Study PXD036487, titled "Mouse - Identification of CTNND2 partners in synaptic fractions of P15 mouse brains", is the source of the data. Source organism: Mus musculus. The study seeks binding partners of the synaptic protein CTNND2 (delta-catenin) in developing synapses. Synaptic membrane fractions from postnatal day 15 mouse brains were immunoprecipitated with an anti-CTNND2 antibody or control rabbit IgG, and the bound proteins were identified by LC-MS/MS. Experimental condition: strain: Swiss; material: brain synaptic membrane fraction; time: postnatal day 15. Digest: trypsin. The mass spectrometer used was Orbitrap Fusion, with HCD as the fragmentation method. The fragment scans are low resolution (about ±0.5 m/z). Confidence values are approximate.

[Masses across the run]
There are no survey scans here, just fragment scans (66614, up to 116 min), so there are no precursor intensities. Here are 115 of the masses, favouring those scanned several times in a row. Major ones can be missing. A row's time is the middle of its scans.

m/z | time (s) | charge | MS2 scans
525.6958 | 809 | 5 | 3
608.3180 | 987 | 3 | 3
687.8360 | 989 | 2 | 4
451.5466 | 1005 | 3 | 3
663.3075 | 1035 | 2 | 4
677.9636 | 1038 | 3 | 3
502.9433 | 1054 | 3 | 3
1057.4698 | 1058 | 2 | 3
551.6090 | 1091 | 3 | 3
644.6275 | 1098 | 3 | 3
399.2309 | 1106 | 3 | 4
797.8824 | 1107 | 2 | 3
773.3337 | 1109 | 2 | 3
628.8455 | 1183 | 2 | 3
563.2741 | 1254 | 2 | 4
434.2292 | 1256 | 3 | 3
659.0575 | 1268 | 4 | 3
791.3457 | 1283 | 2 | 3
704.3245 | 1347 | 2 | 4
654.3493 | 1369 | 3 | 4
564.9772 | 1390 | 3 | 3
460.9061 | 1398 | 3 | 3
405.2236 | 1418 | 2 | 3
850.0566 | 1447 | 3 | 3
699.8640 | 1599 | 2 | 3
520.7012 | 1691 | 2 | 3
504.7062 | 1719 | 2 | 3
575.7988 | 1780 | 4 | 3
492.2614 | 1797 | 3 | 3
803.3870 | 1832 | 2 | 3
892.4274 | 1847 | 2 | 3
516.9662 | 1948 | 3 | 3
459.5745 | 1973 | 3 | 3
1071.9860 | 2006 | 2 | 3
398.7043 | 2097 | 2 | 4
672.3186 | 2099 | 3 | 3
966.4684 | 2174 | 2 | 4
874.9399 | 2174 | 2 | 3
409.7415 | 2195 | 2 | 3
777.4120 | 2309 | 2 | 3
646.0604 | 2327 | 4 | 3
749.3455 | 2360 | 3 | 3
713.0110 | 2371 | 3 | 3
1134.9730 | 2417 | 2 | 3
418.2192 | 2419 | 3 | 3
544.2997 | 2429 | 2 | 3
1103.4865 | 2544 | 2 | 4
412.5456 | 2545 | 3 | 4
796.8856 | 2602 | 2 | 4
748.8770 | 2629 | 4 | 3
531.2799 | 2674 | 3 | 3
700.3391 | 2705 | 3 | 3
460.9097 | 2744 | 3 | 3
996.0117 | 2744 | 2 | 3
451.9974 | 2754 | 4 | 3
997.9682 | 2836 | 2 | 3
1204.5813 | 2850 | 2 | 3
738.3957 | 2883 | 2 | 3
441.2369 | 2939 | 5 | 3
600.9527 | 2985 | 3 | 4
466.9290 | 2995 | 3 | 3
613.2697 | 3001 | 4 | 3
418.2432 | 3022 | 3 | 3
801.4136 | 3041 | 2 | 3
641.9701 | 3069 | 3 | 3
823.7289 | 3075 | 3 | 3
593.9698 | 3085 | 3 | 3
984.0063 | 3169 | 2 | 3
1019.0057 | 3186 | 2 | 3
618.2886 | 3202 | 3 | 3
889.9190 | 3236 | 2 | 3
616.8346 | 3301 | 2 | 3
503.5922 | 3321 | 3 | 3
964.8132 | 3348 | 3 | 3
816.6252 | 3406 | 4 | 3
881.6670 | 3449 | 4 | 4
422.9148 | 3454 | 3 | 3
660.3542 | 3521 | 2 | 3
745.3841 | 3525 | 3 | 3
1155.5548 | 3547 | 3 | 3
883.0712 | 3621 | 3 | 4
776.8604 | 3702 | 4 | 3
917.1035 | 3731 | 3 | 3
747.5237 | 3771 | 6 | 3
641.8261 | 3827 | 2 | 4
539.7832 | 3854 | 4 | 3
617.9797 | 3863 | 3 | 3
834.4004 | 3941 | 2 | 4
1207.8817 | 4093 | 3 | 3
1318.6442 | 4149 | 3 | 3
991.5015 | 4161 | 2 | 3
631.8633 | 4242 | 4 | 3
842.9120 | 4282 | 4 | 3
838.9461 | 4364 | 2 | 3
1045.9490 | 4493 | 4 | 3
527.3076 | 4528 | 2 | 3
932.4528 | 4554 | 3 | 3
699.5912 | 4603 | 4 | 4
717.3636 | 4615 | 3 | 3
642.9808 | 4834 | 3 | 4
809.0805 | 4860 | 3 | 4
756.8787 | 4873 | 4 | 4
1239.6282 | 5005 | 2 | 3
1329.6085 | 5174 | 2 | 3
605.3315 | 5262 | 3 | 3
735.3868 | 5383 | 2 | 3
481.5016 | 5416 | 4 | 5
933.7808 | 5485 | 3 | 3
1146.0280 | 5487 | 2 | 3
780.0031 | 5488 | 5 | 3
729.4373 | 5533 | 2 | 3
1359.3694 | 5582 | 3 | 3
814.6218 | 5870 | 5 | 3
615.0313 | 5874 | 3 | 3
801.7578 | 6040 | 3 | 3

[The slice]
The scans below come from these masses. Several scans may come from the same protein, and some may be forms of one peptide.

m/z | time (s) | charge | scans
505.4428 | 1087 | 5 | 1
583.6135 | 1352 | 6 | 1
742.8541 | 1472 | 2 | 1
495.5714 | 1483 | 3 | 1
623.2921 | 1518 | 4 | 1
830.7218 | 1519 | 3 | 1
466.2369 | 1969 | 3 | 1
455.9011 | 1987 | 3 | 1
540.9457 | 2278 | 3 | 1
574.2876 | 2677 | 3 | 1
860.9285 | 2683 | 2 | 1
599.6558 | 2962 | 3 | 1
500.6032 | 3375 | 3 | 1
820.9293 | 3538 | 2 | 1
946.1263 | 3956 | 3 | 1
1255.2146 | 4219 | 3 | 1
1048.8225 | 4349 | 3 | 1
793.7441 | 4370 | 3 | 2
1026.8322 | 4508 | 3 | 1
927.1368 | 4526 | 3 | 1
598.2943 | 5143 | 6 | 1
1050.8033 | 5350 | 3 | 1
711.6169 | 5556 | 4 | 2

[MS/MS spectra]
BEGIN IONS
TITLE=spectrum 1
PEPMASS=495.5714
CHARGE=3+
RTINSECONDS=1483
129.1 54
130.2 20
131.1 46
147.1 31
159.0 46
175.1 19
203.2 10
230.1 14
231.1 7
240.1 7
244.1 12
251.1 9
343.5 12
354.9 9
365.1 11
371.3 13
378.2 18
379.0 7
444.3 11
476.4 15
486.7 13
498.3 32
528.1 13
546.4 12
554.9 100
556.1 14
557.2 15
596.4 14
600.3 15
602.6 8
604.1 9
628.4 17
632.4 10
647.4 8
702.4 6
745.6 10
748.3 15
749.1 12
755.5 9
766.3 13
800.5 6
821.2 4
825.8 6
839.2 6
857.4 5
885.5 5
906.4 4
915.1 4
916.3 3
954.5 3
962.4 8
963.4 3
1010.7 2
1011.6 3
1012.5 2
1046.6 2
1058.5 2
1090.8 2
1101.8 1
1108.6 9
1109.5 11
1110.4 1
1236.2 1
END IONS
Assignment: SAAFPGDHEETPVK [very strong, 99%]
Annotation: 147.1 = y1, 444.3 = y4, 702.4 = y6, 954.5 = y8, 1011.6 = y9, 1108.6 = y10, 554.9 = y10++, 628.4 = y11++, 159.0 = b2, 230.1 = b3, 129.1 = y1-H2O, 131.1 = a2, 1012.5 = y9 iso1

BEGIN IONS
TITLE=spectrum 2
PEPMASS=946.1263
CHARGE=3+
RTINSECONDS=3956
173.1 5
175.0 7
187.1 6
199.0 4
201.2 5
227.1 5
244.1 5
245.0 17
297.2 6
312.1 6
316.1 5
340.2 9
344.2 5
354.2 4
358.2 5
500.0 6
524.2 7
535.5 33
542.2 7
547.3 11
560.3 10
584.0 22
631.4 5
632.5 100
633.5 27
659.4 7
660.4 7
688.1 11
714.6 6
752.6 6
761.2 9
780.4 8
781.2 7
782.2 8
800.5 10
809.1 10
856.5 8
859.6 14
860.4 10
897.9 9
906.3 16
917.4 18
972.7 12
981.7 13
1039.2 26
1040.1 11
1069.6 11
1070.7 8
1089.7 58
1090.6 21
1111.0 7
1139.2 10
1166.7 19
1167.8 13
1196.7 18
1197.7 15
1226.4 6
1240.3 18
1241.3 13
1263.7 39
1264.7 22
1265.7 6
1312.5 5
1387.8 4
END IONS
Assignment: EDLSDVTDEDTGPAQPPPPSKLPGAFR [very strong, 99%]
Annotation: 175.0 = y1, 547.3 = y5, 660.4 = y6, 1069.6 = y10, 535.5 = y10++, 1166.7 = y11, 584.0 = y11++, 1263.7 = y12, 632.5 = y12++, 780.4 = y15++, 809.1 = y16++, 859.6 = y17++, 917.4 = y18++, 1039.2 = y20++, 1089.7 = y21++, 1139.2 = y22++, 1196.7 = y23++, 1240.3 = y24++, 245.0 = b2, 358.2 = b3, 560.3 = b5, 659.4 = b6, 227.1 = b2-H2O, 340.2 = b3-H2O, 542.2 = b5-H2O, 631.4 = a6, 688.1 = b13++ or y13-NH3++, 981.7 = y19++ or b19++, 1070.7 = y10 iso1, 1167.8 = y11 iso1, 1264.7 = y12 iso1

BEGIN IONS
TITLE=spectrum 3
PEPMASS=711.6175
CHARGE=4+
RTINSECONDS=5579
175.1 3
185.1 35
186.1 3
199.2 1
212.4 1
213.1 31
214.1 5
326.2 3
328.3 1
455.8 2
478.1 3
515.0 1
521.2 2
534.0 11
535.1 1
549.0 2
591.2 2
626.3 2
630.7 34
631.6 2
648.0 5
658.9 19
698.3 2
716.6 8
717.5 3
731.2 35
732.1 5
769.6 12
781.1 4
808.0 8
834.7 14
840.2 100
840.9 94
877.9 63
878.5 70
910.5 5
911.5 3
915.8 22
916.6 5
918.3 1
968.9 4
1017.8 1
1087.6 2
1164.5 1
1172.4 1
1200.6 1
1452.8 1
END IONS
Assignment: VILPDDVRDFIEHLDRPPGSSYFR [very strong, 99%]
Annotation: 175.1 = y1, 910.5 = y8, 534.0 = y9++, 648.0 = y11++, 716.6 = y12++, 478.1 = y12+++, 781.1 = y13++, 968.9 = y16++, 731.2 = y18+++, 769.6 = y19+++, 808.0 = y20+++, 840.2 = y21+++, 877.9 = y22+++, 915.8 = y23+++, 213.1 = b2, 326.2 = b3, 185.1 = a2, 911.5 = y8 iso1

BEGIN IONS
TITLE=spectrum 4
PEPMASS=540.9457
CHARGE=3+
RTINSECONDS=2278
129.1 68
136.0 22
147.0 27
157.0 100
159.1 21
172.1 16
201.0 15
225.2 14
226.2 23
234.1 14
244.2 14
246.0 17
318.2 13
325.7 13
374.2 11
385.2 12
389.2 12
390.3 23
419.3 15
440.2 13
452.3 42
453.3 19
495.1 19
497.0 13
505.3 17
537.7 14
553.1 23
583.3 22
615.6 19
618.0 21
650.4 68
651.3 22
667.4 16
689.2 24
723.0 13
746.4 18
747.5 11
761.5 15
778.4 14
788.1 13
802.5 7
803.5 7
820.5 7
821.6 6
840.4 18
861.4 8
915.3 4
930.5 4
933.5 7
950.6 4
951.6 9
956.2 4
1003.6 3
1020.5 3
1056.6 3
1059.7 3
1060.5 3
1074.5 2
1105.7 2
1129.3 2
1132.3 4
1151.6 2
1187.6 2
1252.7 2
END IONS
Assignment: KMNMLAGPQPYGVSK [very strong, 99%]
Annotation: 147.0 = y1, 234.1 = y2, 390.3 = y4, 553.1 = y5, 650.4 = y6, 325.7 = y6++, 778.4 = y7, 1003.6 = y10, 374.2 = b3, 505.3 = b4, 689.2 = b6, 746.4 = b7, 129.1 = y1-H2O, 915.3 = y9-NH3, 136.0 = imm Y, 651.3 = y6 iso1, 747.5 = b7 iso1

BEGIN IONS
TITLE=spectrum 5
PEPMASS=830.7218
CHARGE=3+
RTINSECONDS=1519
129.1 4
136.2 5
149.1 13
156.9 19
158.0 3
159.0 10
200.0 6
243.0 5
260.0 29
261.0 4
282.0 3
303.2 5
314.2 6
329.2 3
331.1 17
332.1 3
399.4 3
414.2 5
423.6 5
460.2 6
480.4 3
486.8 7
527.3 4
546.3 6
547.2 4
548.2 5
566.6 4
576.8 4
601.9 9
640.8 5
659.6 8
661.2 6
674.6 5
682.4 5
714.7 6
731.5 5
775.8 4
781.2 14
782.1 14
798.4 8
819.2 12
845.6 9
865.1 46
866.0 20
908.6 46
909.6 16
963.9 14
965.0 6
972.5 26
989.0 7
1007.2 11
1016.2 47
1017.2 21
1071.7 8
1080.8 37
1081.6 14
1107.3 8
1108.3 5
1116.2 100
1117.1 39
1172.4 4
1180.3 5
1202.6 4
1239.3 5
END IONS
Assignment: MQAESQSPTNVDLEDKEREQR [very strong, 99%]
Annotation: 845.6 = y6, 1202.6 = y9, 601.9 = y9++, 659.6 = y10++, 865.1 = y14++, 908.6 = y15++, 972.5 = y16++, 1016.2 = y17++, 1080.8 = y18++, 1116.2 = y19++, 1180.3 = y20++, 260.0 = b2, 331.1 = b3, 460.2 = b4, 414.2 = y3-H2O, 1007.2 = y17-H2O++, 243.0 = b2-NH3, 314.2 = b3-NH3, 963.9 = y16-NH3++ or y16-H2O++

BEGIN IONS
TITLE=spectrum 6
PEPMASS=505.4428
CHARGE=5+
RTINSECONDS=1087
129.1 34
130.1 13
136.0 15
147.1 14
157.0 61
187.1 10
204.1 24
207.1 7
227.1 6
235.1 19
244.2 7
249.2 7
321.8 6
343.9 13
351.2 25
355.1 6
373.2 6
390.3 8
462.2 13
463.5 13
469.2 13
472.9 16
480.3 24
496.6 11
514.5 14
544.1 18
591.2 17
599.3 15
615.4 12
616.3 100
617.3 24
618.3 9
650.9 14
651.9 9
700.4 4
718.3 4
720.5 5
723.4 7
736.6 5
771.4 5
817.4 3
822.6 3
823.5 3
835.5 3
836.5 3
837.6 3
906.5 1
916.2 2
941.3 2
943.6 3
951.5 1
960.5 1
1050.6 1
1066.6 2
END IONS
Assignment: RESQDPHSIHDKELQDQEFGK [very strong, 99%]
Annotation: 147.1 = y1, 204.1 = y2, 351.2 = y3, 480.3 = y4, 723.4 = y6, 373.2 = b3, 616.3 = b5, 469.2 = b8++, 1050.6 = b9, 462.2 = y4-H2O, 599.3 = b5-NH3, 771.4 = b13-H2O++, 129.1 = a1 or y1-H2O, 187.1 = y2-NH3 or b3++, 617.3 = b5 iso1

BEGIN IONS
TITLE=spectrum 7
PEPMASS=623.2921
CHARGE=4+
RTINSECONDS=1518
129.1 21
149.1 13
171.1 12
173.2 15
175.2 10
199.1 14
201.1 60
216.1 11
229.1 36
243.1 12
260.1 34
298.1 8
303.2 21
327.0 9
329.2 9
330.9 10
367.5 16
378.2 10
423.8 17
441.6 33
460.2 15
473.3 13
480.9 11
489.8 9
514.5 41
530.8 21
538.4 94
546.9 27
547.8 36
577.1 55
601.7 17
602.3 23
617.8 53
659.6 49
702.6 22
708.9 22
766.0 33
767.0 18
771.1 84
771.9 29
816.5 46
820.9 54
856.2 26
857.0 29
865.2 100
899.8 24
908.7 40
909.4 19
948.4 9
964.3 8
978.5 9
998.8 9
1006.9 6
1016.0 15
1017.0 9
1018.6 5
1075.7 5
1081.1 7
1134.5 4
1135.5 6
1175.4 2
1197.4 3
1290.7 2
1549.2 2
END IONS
The same neutral mass as scan 5, in a different charge state and at about the same time. The peaks in common include that scan's b2, b3, b4, y9++, y10++, y14++, y15++ and y17++.
Assignment: MQAESQSPTNVDLEDKEREQR [very strong, 99%]
Annotation: 175.2 = y1, 303.2 = y2, 601.7 = y9++, 659.6 = y10++, 708.9 = y11++, 816.5 = y13++, 865.2 = y14++, 577.1 = y14+++, 908.7 = y15++, 1016.0 = y17++, 260.1 = b2, 330.9 = b3, 460.2 = b4, 546.9 = b5, 1006.9 = y17-H2O++, 243.1 = b2-NH3, 480.9 = y7++ or b9++, 766.0 = y12++ or b14++

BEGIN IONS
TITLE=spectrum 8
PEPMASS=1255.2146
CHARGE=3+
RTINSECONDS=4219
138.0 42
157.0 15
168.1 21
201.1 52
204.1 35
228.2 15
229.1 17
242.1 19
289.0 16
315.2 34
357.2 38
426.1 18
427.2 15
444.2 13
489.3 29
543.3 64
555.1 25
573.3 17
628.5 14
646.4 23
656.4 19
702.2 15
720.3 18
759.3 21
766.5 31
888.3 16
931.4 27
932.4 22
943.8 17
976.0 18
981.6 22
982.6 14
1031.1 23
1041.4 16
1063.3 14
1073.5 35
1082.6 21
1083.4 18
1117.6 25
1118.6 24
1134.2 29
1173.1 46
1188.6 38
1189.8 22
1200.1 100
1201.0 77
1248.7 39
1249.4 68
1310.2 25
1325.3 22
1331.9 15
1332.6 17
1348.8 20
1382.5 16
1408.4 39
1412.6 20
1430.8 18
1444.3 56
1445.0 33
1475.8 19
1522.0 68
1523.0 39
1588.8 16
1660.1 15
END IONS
Assignment: DLQSEFGVATDSHHSSFGSSSWSQDTSQ(deam)NYSLGGR selected as M+1 [very weak, 35%] or DLQSEFGVATDSHHSSFGSSSWSQDTSQNYSLGGR selected as M+2 [very weak, 30%] or DLQSEFGVATDSHHSSFGSSSWSQ(deam)DTSQNYSLGGR selected as M+1 [very weak, 15%] or DLQSEFGVATDSHHSSFGSSSWSQDTSQN(deam)YSLGGR selected as M+1 [very weak, 5%]
Either deamidation, or the instrument picked a heavier isotope.
Annotation (first sequence): 289.0 = y3, 489.3 = y5, 766.5 = y7, 1188.6 = y22++, 1408.4 = y26++, 1444.3 = y27++, 1522.0 = y29++, 1660.1 = y31++, 229.1 = b2, 357.2 = b3, 444.2 = b4, 573.3 = b5, 720.3 = b6, 1082.6 = b21++, 426.1 = b4-H2O, 759.3 = b7-H2O, 1073.5 = b21-H2O++, 201.1 = a2

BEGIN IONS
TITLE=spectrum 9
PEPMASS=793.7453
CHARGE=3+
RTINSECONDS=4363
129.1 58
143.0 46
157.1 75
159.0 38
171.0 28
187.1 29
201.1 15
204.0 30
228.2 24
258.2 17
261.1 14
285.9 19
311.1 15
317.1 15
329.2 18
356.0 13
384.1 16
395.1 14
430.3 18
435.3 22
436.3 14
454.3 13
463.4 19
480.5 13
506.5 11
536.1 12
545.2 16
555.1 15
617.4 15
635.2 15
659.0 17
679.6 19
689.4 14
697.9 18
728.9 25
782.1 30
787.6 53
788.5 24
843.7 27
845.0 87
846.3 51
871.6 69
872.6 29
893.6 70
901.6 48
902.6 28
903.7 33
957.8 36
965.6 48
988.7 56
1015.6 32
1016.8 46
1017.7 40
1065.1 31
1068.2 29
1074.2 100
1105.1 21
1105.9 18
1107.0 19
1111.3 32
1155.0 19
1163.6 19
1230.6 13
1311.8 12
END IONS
Assignment: ASSTCQLTFENVKVPETNILGK [very strong, 99%]
Annotation: 204.0 = y2, 317.1 = y3, 430.3 = y4, 871.6 = y8, 1311.8 = y12, 845.0 = y15++, 901.6 = y16++, 965.6 = y17++, 1016.8 = y18++, 1111.3 = y20++, 1155.0 = y21++, 159.0 = b2, 129.1 = y1-H2O, 187.1 = y2-NH3, 228.2 = b3-H2O, 329.2 = b4-H2O, 787.6 = p-H2O+++, 872.6 = y8 iso1

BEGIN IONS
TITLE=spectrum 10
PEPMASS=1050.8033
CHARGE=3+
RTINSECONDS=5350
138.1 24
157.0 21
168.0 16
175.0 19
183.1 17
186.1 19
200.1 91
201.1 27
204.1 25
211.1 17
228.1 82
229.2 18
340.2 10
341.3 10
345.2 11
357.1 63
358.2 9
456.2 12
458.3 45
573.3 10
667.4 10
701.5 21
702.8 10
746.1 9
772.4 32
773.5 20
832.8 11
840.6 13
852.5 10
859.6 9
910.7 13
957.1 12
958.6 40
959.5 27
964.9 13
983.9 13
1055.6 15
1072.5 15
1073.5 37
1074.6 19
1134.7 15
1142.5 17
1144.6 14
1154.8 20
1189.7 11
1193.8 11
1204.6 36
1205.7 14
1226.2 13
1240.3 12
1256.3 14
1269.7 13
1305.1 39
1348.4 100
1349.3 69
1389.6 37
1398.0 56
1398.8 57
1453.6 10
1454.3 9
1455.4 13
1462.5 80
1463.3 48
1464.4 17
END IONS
Assignment: NLEVSCDLESGGSRGCGVGQM(ox)D(-h2o)WAQDLGLR [weak, 60%] or NLEVSCD(-h2o)LESGGSRGCGVGQM(ox)DWAQDLGLR [very weak, 10%] or NLEVSCDLESGGS(-h2o)RGCGVGQM(ox)DWAQDLGLR [very weak, 5%] or NLEVSCDLES(-h2o)GGSRGCGVGQM(ox)DWAQDLGLR [very weak, 5%]
The peaks do not settle the modification site.
Annotation (first sequence): 175.0 = y1, 345.2 = y3, 458.3 = y4, 573.3 = y5, 701.5 = y6, 772.4 = y7, 958.6 = y8, 1055.6 = y9, 852.5 = y16++, 1348.4 = y26++, 1398.0 = y27++, 1462.5 = y28++, 228.1 = b2, 357.1 = b3, 456.2 = b4, 1204.6 = b12, 832.8 = b17++, 157.0 = y1-H2O, 211.1 = b2-NH3, 340.2 = b3-NH3, 1072.5 = b10-H2O, 200.1 = a2, 358.2 = b3 iso1, 773.5 = y7 iso1, 959.5 = y8 iso1, 1205.7 = b12 iso1

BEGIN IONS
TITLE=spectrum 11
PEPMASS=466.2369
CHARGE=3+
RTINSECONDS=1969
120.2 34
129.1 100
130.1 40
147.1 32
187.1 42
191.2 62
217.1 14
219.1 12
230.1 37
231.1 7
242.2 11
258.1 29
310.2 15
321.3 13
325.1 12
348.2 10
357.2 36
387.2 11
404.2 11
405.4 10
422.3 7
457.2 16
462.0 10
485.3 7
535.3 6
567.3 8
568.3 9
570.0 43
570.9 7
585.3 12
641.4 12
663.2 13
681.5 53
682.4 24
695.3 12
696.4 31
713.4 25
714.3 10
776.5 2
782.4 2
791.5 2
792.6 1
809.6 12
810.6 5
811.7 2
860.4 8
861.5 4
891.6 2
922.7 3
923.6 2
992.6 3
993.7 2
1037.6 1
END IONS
Assignment: KENSESFLSEVK [strong, 90%]
Annotation: 147.1 = y1, 462.0 = y4, 809.6 = y7, 570.0 = y10++, 258.1 = b2, 187.1 = b3++, 129.1 = y1-H2O, 791.5 = y7-H2O, 567.3 = b10-H2O++, 230.1 = a2 or b4++, 120.2 = imm F, 810.6 = y7 iso1

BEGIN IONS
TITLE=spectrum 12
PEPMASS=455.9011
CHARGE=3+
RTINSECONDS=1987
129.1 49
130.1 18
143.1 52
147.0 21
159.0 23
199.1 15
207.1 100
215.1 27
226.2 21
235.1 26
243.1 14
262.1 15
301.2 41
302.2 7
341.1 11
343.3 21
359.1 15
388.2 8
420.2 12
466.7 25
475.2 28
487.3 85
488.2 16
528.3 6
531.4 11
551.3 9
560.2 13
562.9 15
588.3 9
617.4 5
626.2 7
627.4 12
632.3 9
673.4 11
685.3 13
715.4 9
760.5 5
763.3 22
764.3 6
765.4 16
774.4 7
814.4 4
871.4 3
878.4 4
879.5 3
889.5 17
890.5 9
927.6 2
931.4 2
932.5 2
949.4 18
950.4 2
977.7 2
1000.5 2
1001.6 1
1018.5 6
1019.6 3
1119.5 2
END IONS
Assignment: SFLEDTSVPKDK [very strong, 99%]
Annotation: 147.0 = y1, 262.1 = y2, 487.3 = y4, 673.4 = y6, 774.4 = y7, 388.2 = y7++, 889.5 = y8, 1018.5 = y9, 235.1 = b2, 129.1 = y1-H2O, 871.4 = y8-H2O, 1000.5 = y9-H2O, 207.1 = a2, 488.2 = y4 iso1, 890.5 = y8 iso1, 1001.6 = y9-H2O iso1, 1019.6 = y9 iso1

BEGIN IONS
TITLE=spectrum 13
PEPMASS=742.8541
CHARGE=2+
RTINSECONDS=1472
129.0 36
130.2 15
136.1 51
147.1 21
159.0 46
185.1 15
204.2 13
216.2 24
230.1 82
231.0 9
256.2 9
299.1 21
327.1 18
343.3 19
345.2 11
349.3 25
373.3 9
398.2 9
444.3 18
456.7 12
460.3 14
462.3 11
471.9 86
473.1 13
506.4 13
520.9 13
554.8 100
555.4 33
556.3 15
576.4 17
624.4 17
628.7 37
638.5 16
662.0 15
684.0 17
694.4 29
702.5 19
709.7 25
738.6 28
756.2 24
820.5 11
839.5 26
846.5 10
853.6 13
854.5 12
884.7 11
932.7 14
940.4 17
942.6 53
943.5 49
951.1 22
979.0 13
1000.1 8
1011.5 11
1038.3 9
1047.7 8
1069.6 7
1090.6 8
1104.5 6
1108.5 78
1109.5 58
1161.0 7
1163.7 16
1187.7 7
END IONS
Same neutral mass as scan 1, in a different charge state and at about the same time. Recurring here: scan 1's b3, y1, y4, y6, y9, y10, y10++ and y11++.
Assignment: SAAFPGDHEETPVK [very strong, 99%]
Annotation: 147.1 = y1, 343.3 = y3, 444.3 = y4, 702.5 = y6, 839.5 = y7, 1011.5 = y9, 506.4 = y9++, 1108.5 = y10, 554.8 = y10++, 628.7 = y11++, 159.0 = b2, 230.1 = b3, 129.0 = y1-H2O, 1090.6 = y10-H2O, 349.3 = a4, 1109.5 = y10 iso1

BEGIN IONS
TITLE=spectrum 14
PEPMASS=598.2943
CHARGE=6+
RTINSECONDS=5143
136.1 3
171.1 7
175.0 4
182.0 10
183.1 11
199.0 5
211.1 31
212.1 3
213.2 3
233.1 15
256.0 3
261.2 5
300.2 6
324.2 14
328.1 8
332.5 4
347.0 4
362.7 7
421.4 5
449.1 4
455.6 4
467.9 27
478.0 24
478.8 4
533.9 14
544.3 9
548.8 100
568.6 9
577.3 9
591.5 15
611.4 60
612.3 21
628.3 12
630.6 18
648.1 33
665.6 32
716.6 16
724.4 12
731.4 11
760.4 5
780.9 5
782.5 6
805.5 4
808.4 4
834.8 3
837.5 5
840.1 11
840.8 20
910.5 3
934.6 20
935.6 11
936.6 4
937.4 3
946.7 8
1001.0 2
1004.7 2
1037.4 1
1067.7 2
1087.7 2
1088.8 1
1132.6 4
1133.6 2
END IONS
Against scan 3, this peptide measures about 741.28 Da heavier. Shared peaks include that scan's y1, y8, y9++, y11++, y13++, y18+++ and y21+++. Moved by the same mass: scan 3's b3 to 1067.7 (b9 here).
Assignment: DM(ox)GEHRVILPDDVRDFIEHLDRPPGSSYFR [very strong, 99%]
Annotation: 175.0 = y1, 910.5 = y8, 533.9 = y9++, 591.5 = y10++, 648.1 = y11++, 780.9 = y13++, 837.5 = y14++, 731.4 = y18+++, 840.1 = y21+++, 449.1 = b4, 421.4 = b7++, 478.0 = b8++, 1067.7 = b9, 724.4 = b6-H2O, 716.6 = y12++ or y6, 136.1 = imm Y

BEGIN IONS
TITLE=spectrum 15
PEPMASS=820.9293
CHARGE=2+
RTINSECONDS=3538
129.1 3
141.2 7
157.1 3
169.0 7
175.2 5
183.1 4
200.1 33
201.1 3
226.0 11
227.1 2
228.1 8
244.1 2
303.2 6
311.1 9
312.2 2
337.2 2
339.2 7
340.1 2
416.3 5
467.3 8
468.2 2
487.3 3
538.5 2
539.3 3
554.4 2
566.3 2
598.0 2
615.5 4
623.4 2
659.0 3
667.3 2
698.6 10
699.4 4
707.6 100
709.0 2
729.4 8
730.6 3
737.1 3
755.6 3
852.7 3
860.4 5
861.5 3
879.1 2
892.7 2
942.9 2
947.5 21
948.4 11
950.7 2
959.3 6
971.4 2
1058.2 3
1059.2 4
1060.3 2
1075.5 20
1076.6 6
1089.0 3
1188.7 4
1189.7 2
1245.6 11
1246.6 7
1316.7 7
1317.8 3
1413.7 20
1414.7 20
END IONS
Assignment: NIPAGLQSMNQALQR [very strong, 99%]
Annotation: 175.2 = y1, 303.2 = y2, 416.3 = y3, 487.3 = y4, 615.5 = y5, 729.4 = y6, 860.4 = y7, 947.5 = y8, 1075.5 = y9, 1188.7 = y10, 1245.6 = y11, 1316.7 = y12, 659.0 = y12++, 1413.7 = y13, 707.6 = y13++, 228.1 = b2, 566.3 = b6, 157.1 = y1-H2O, 698.6 = y13-H2O++, 200.1 = a2, 861.5 = y7 iso1, 948.4 = y8 iso1, 1076.6 = y9 iso1, 1189.7 = y10 iso1, 1246.6 = y11 iso1, 1317.8 = y12 iso1, 1414.7 = y13 iso1

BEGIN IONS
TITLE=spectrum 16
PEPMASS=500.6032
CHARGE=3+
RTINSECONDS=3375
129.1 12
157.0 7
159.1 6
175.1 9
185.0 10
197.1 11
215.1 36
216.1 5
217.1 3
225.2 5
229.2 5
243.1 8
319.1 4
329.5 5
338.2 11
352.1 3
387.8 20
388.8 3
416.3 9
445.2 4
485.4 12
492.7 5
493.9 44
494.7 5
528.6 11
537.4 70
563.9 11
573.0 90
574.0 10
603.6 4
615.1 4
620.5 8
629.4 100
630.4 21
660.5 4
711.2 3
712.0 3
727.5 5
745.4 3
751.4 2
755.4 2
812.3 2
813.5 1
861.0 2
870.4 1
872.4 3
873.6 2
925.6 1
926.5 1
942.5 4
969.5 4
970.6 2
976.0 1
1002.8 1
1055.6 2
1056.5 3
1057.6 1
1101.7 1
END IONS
Assignment: EILASPDRLWGSR [very strong, 99%]
Annotation: 175.1 = y1, 319.1 = y3, 387.8 = y6++, 445.2 = y7++, 493.9 = y8++, 537.4 = y9++, 573.0 = y10++, 629.4 = y11++, 243.1 = b2, 157.0 = y1-H2O, 872.4 = y7-NH3, 969.5 = y8-NH3, 563.9 = y10-H2O++, 225.2 = b2-H2O, 338.2 = b3-H2O, 215.1 = a2, 528.6 = y9-H2O++ or y9-NH3++, 159.1 = imm W, 873.6 = y7-NH3 iso1, 970.6 = y8-NH3 iso1

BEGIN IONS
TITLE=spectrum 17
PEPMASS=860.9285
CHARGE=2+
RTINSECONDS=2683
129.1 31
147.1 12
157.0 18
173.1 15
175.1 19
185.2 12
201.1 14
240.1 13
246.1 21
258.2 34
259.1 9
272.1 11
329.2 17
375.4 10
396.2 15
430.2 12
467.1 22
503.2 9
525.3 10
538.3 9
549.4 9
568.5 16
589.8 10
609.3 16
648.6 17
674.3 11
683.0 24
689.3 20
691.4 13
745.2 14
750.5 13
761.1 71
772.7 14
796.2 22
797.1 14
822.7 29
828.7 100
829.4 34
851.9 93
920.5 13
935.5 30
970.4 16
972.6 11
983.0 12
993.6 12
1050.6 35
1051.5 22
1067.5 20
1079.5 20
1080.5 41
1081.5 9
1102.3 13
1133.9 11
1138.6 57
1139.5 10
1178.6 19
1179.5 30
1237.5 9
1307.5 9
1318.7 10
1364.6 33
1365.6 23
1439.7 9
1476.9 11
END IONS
Assignment: SLGVGEKDWTSSVEAR [very strong, 99%]
Annotation: 175.1 = y1, 246.1 = y2, 935.5 = y8, 1050.6 = y9, 1178.6 = y10, 589.8 = y10++, 1364.6 = y12, 683.0 = y12++, 761.1 = y14++, 201.1 = b2, 258.2 = b3, 972.6 = b9, 240.1 = b3-H2O, 396.2 = b5-H2O, 525.3 = b6-H2O, 173.1 = a2, 329.2 = a4, 851.9 = p-H2O++, 1051.5 = y9 iso1, 1365.6 = y12 iso1

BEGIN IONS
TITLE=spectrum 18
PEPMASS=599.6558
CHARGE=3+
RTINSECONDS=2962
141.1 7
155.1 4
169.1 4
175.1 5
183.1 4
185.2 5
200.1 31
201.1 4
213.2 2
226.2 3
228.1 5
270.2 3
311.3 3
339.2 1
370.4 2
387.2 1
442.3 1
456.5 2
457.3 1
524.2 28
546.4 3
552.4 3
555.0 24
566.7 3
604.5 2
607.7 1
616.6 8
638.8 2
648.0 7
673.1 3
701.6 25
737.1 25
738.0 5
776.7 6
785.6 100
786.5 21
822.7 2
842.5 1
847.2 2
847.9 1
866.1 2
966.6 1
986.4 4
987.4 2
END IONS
Relative to scan 15, this peptide measures about 156.10 Da heavier. Recurring here: scan 15's b2 and y1. Moved by the same mass, divided by the ion's charge: scan 15's y12++ to 737.1 (y13++ here), y13++ to 785.6 (y14++ here).
Assignment: NIPAGLQSMNQALQRR [very strong, 99%]
Annotation: 175.1 = y1, 552.4 = y9++, 616.6 = y10++, 673.1 = y11++, 701.6 = y12++, 737.1 = y13++, 785.6 = y14++, 524.2 = y14+++, 228.1 = b2, 200.1 = a2

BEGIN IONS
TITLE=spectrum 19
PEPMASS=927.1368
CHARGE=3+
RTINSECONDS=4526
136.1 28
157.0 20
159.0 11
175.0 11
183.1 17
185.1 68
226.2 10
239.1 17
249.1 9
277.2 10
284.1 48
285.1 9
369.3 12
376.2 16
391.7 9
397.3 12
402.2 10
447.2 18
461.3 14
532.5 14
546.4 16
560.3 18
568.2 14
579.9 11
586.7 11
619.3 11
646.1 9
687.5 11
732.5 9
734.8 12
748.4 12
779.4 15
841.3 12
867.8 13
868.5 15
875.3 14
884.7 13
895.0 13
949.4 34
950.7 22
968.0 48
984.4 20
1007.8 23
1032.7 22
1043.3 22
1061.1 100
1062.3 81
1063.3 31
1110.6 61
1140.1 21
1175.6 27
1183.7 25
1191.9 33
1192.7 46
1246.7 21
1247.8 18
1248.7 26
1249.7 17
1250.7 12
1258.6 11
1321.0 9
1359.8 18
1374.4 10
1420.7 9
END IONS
Assignment: IAVLYVGEGQSSSELAILSNEHGSYR [very strong, 99%]
Annotation: 175.0 = y1, 619.3 = y5, 748.4 = y6, 949.4 = y8, 1175.6 = y10, 1246.7 = y11, 1359.8 = y12, 875.3 = y16++, 968.0 = y18++, 1032.7 = y19++, 1061.1 = y20++, 1110.6 = y21++, 1191.9 = y22++, 1248.7 = y23++, 185.1 = b2, 284.1 = b3, 397.3 = b4, 560.3 = b5, 1420.7 = b14, 950.7 = b19-H2O++, 369.3 = a4, 157.0 = y1-H2O or a2, 136.1 = imm Y, 1247.8 = y11 iso1

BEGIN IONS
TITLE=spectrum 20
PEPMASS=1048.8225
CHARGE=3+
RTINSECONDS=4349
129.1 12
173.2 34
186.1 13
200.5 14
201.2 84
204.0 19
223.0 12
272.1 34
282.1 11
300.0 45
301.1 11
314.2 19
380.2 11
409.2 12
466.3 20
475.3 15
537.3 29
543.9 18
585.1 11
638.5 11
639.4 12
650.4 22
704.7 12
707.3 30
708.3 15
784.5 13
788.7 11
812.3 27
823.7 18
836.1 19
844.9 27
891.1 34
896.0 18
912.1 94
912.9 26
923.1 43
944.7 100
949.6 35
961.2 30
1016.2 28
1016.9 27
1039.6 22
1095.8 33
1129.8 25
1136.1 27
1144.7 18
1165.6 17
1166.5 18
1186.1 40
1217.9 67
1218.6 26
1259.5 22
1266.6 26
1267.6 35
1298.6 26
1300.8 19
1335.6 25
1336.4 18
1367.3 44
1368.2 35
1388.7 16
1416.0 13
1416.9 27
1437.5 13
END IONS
Assignment: SLLPSDPM(ox)PSKNISLS(ph)SEEEAEGLAGHPR [very weak, 25%] or SLLPSDPM(ox)PSKNISLSS(ph)EEEAEGLAGHPR [very weak, 25%] or SLLPSDPM(ox)PSKNIS(ph)LSSEEEAEGLAGHPR [very weak, 25%] or SLLPSDPM(ox)PS(ph)KNISLSSEEEAEGLAGHPR [very weak, 15%]
The peaks do not settle the modification site.
Annotation (first sequence): 272.1 = y2, 409.2 = y3, 466.3 = y4, 537.3 = y5, 650.4 = y6, 707.3 = y7, 1165.6 = y11, 1144.7 = y21++, 844.9 = y23+++, 1416.0 = y26++, 944.7 = y26+++, 201.2 = b2, 314.2 = b3, 1437.5 = b27++, 173.2 = a2, 912.1 = y25+++ or y26-H3PO4+++, 1095.8 = y21-H3PO4++ or y20++, 1217.9 = y22++ or y23-H3PO4++, 1266.6 = y23++ or b12-NH3, 1367.3 = y26-H3PO4++ or y25++, 1016.2 = p-H3PO4+++, 708.3 = y7 iso1

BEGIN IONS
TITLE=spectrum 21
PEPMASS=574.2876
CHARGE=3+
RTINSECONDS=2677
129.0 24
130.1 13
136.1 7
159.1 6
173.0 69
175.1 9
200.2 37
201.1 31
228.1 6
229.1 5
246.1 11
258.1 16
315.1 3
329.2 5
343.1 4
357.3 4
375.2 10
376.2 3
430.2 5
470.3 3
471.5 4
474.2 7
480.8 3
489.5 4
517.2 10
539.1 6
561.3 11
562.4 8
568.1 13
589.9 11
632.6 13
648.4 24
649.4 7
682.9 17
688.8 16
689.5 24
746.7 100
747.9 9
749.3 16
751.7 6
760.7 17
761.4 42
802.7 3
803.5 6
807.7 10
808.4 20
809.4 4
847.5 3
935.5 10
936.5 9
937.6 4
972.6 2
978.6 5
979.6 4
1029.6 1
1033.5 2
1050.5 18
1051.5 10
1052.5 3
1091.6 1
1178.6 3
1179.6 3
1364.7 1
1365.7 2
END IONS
Same neutral mass as scan 17, in a different charge state and at about the same time. The peaks in common include scan 17's y2, y8, y9, y10, y10++, y12, y12++ and y14++.
Assignment: SLGVGEKDWTSSVEAR [very strong, 99%]
Annotation: 175.1 = y1, 246.1 = y2, 375.2 = y3, 474.2 = y4, 561.3 = y5, 648.4 = y6, 749.3 = y7, 935.5 = y8, 1050.5 = y9, 1178.6 = y10, 589.9 = y10++, 1364.7 = y12, 682.9 = y12++, 760.7 = y14++, 258.1 = b3, 357.3 = b4, 972.6 = b9, 228.1 = y2-H2O, 808.4 = y15-H2O++, 173.0 = a2, 329.2 = a4, 517.2 = y9-NH3++ or y9-H2O++, 159.1 = imm W, 376.2 = y3 iso1, 649.4 = y6 iso1, 1051.5 = y9 iso1

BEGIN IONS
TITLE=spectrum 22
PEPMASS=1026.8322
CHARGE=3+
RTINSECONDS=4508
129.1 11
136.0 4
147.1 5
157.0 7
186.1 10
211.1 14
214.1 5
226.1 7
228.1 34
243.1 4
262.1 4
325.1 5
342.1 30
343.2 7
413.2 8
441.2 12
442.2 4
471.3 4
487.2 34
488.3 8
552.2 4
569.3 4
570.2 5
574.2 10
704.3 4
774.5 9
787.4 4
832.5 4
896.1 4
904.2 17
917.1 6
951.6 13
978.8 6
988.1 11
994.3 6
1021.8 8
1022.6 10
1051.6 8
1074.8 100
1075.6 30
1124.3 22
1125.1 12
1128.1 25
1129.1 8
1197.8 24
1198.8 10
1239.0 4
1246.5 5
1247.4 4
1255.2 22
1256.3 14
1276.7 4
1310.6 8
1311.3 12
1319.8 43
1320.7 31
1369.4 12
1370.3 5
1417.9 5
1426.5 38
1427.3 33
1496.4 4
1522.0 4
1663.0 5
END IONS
Relative to scan 12, this peptide measures about 1712.79 Da heavier. Shared peaks include that scan's y1, y2, y4 and y7.
Assignment: VQNVEDFVPEDGLDRSFLEDTSVPKDK [very strong, 99%]
Annotation: 147.1 = y1, 262.1 = y2, 487.2 = y4, 774.5 = y7, 1522.0 = y13, 904.2 = y16++, 1074.8 = y19++, 1124.3 = y20++, 1197.8 = y21++, 1255.2 = y22++, 1319.8 = y23++, 1369.4 = y24++, 1426.5 = y25++, 228.1 = b2, 342.1 = b3, 441.2 = b4, 570.2 = b5, 832.5 = b7, 129.1 = y1-H2O, 569.3 = y5-NH3, 1310.6 = y23-H2O++, 211.1 = b2-NH3, 325.1 = b3-NH3, 552.2 = b5-H2O, 413.2 = a4, 442.2 = b4 iso1, 488.3 = y4 iso1

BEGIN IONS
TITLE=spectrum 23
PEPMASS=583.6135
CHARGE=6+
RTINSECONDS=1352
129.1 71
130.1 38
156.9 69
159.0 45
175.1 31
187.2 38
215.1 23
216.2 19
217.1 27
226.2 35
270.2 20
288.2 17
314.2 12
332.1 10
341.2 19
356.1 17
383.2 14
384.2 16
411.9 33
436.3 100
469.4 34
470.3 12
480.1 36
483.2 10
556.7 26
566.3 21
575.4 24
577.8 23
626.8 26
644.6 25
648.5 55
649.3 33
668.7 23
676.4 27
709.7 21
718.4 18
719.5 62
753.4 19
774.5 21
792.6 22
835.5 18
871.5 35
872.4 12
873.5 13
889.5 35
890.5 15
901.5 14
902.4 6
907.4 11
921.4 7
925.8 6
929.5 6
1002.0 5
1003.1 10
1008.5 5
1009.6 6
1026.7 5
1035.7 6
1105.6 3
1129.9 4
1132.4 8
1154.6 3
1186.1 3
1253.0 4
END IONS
Assignment: WTISSSDESEDEKPKPDKPSASSHPQAGQGVSK [strong, 90%]
Annotation: 774.5 = y8, 871.5 = y9, 436.3 = y9++, 1008.5 = y10, 719.5 = y15++, 889.5 = y18++, 1002.0 = y20++, 668.7 = y20+++, 792.6 = y23+++, 1253.0 = y24++, 835.5 = y24+++, 288.2 = b2, 129.1 = y1-H2O, 217.1 = y2-NH3, 270.2 = b2-H2O, 383.2 = b3-H2O, 575.4 = y6 or b5, 159.0 = imm W, 872.4 = y9 iso1

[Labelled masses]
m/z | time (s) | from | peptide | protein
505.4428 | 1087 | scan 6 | RESQDPHSIHDKELQDQEFGK | Tnks1bp1
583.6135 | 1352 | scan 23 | WTISSSDESEDEKPKPDKPSASSHPQAGQGVSK | Tdp1
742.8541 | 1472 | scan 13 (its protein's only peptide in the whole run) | SAAFPGDHEETPVK | Phactr1 (rests on one peptide)
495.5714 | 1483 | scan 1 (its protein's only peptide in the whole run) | SAAFPGDHEETPVK | Phactr1 (rests on one peptide)
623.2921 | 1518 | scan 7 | MQAESQSPTNVDLEDKEREQR | Tnks1bp1
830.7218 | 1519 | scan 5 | MQAESQSPTNVDLEDKEREQR | Tnks1bp1
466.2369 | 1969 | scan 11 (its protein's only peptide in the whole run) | KENSESFLSEVK | Lcorl (rests on one peptide)
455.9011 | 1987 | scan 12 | SFLEDTSVPKDK | Rabl6
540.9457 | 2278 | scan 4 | KMNMLAGPQPYGVSK | Tnks1bp1
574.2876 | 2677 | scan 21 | SLGVGEKDWTSSVEAR | Tnks1bp1
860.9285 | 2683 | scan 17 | SLGVGEKDWTSSVEAR | Tnks1bp1
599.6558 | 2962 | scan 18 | NIPAGLQSMNQALQRR | Rabl6
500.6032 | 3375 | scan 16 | EILASPDRLWGSR | Tnks1bp1
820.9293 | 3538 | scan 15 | NIPAGLQSMNQALQR | Rabl6
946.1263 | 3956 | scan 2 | EDLSDVTDEDTGPAQPPPPSKLPGAFR | Rabl6
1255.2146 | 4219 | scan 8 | DLQSEFGVATDSHHSSFGSSSWSQDTSQ(deam)NYSLGGR selected as M+1 (uncertain) | Tnks1bp1
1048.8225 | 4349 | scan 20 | SLLPSDPM(ox)PSKNISLS(ph)SEEEAEGLAGHPR (site uncertain) | Rabl6
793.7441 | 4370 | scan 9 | ASSTCQLTFENVKVPETNILGK | Acadsb
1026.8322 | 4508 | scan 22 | VQNVEDFVPEDGLDRSFLEDTSVPKDK | Rabl6
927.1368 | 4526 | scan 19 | IAVLYVGEGQSSSELAILSNEHGSYR | Tsc2 (or a close relative)
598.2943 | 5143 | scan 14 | DM(ox)GEHRVILPDDVRDFIEHLDRPPGSSYFR | Rabl6
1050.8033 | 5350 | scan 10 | NLEVSCDLESGGSRGCGVGQM(ox)D(-h2o)WAQDLGLR (uncertain) | Tnks1bp1, if the peptide is right
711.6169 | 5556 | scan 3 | VILPDDVRDFIEHLDRPPGSSYFR | Rabl6

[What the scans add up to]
- Scans 2, 3, 12, 14, 15, 18, 20 and 22: 8 peptides of Rab-like protein 6 (Rabl6, Q5U3K5). These scans cover residues 20-35, 179-208, 399-425, 467-495 and 591-617 of its 725 residues.
- Scans 4, 5, 6, 7, 8, 16, 17 and 21: 6 peptides of 182 kDa tankyrase-1-binding protein (Tnks1bp1, P58871). These scans cover residues 80-94, 174-186, 728-762, 843-863, 1057-1077 and 1212-1227 of its 1720 residues. Scan 10 may belong here too.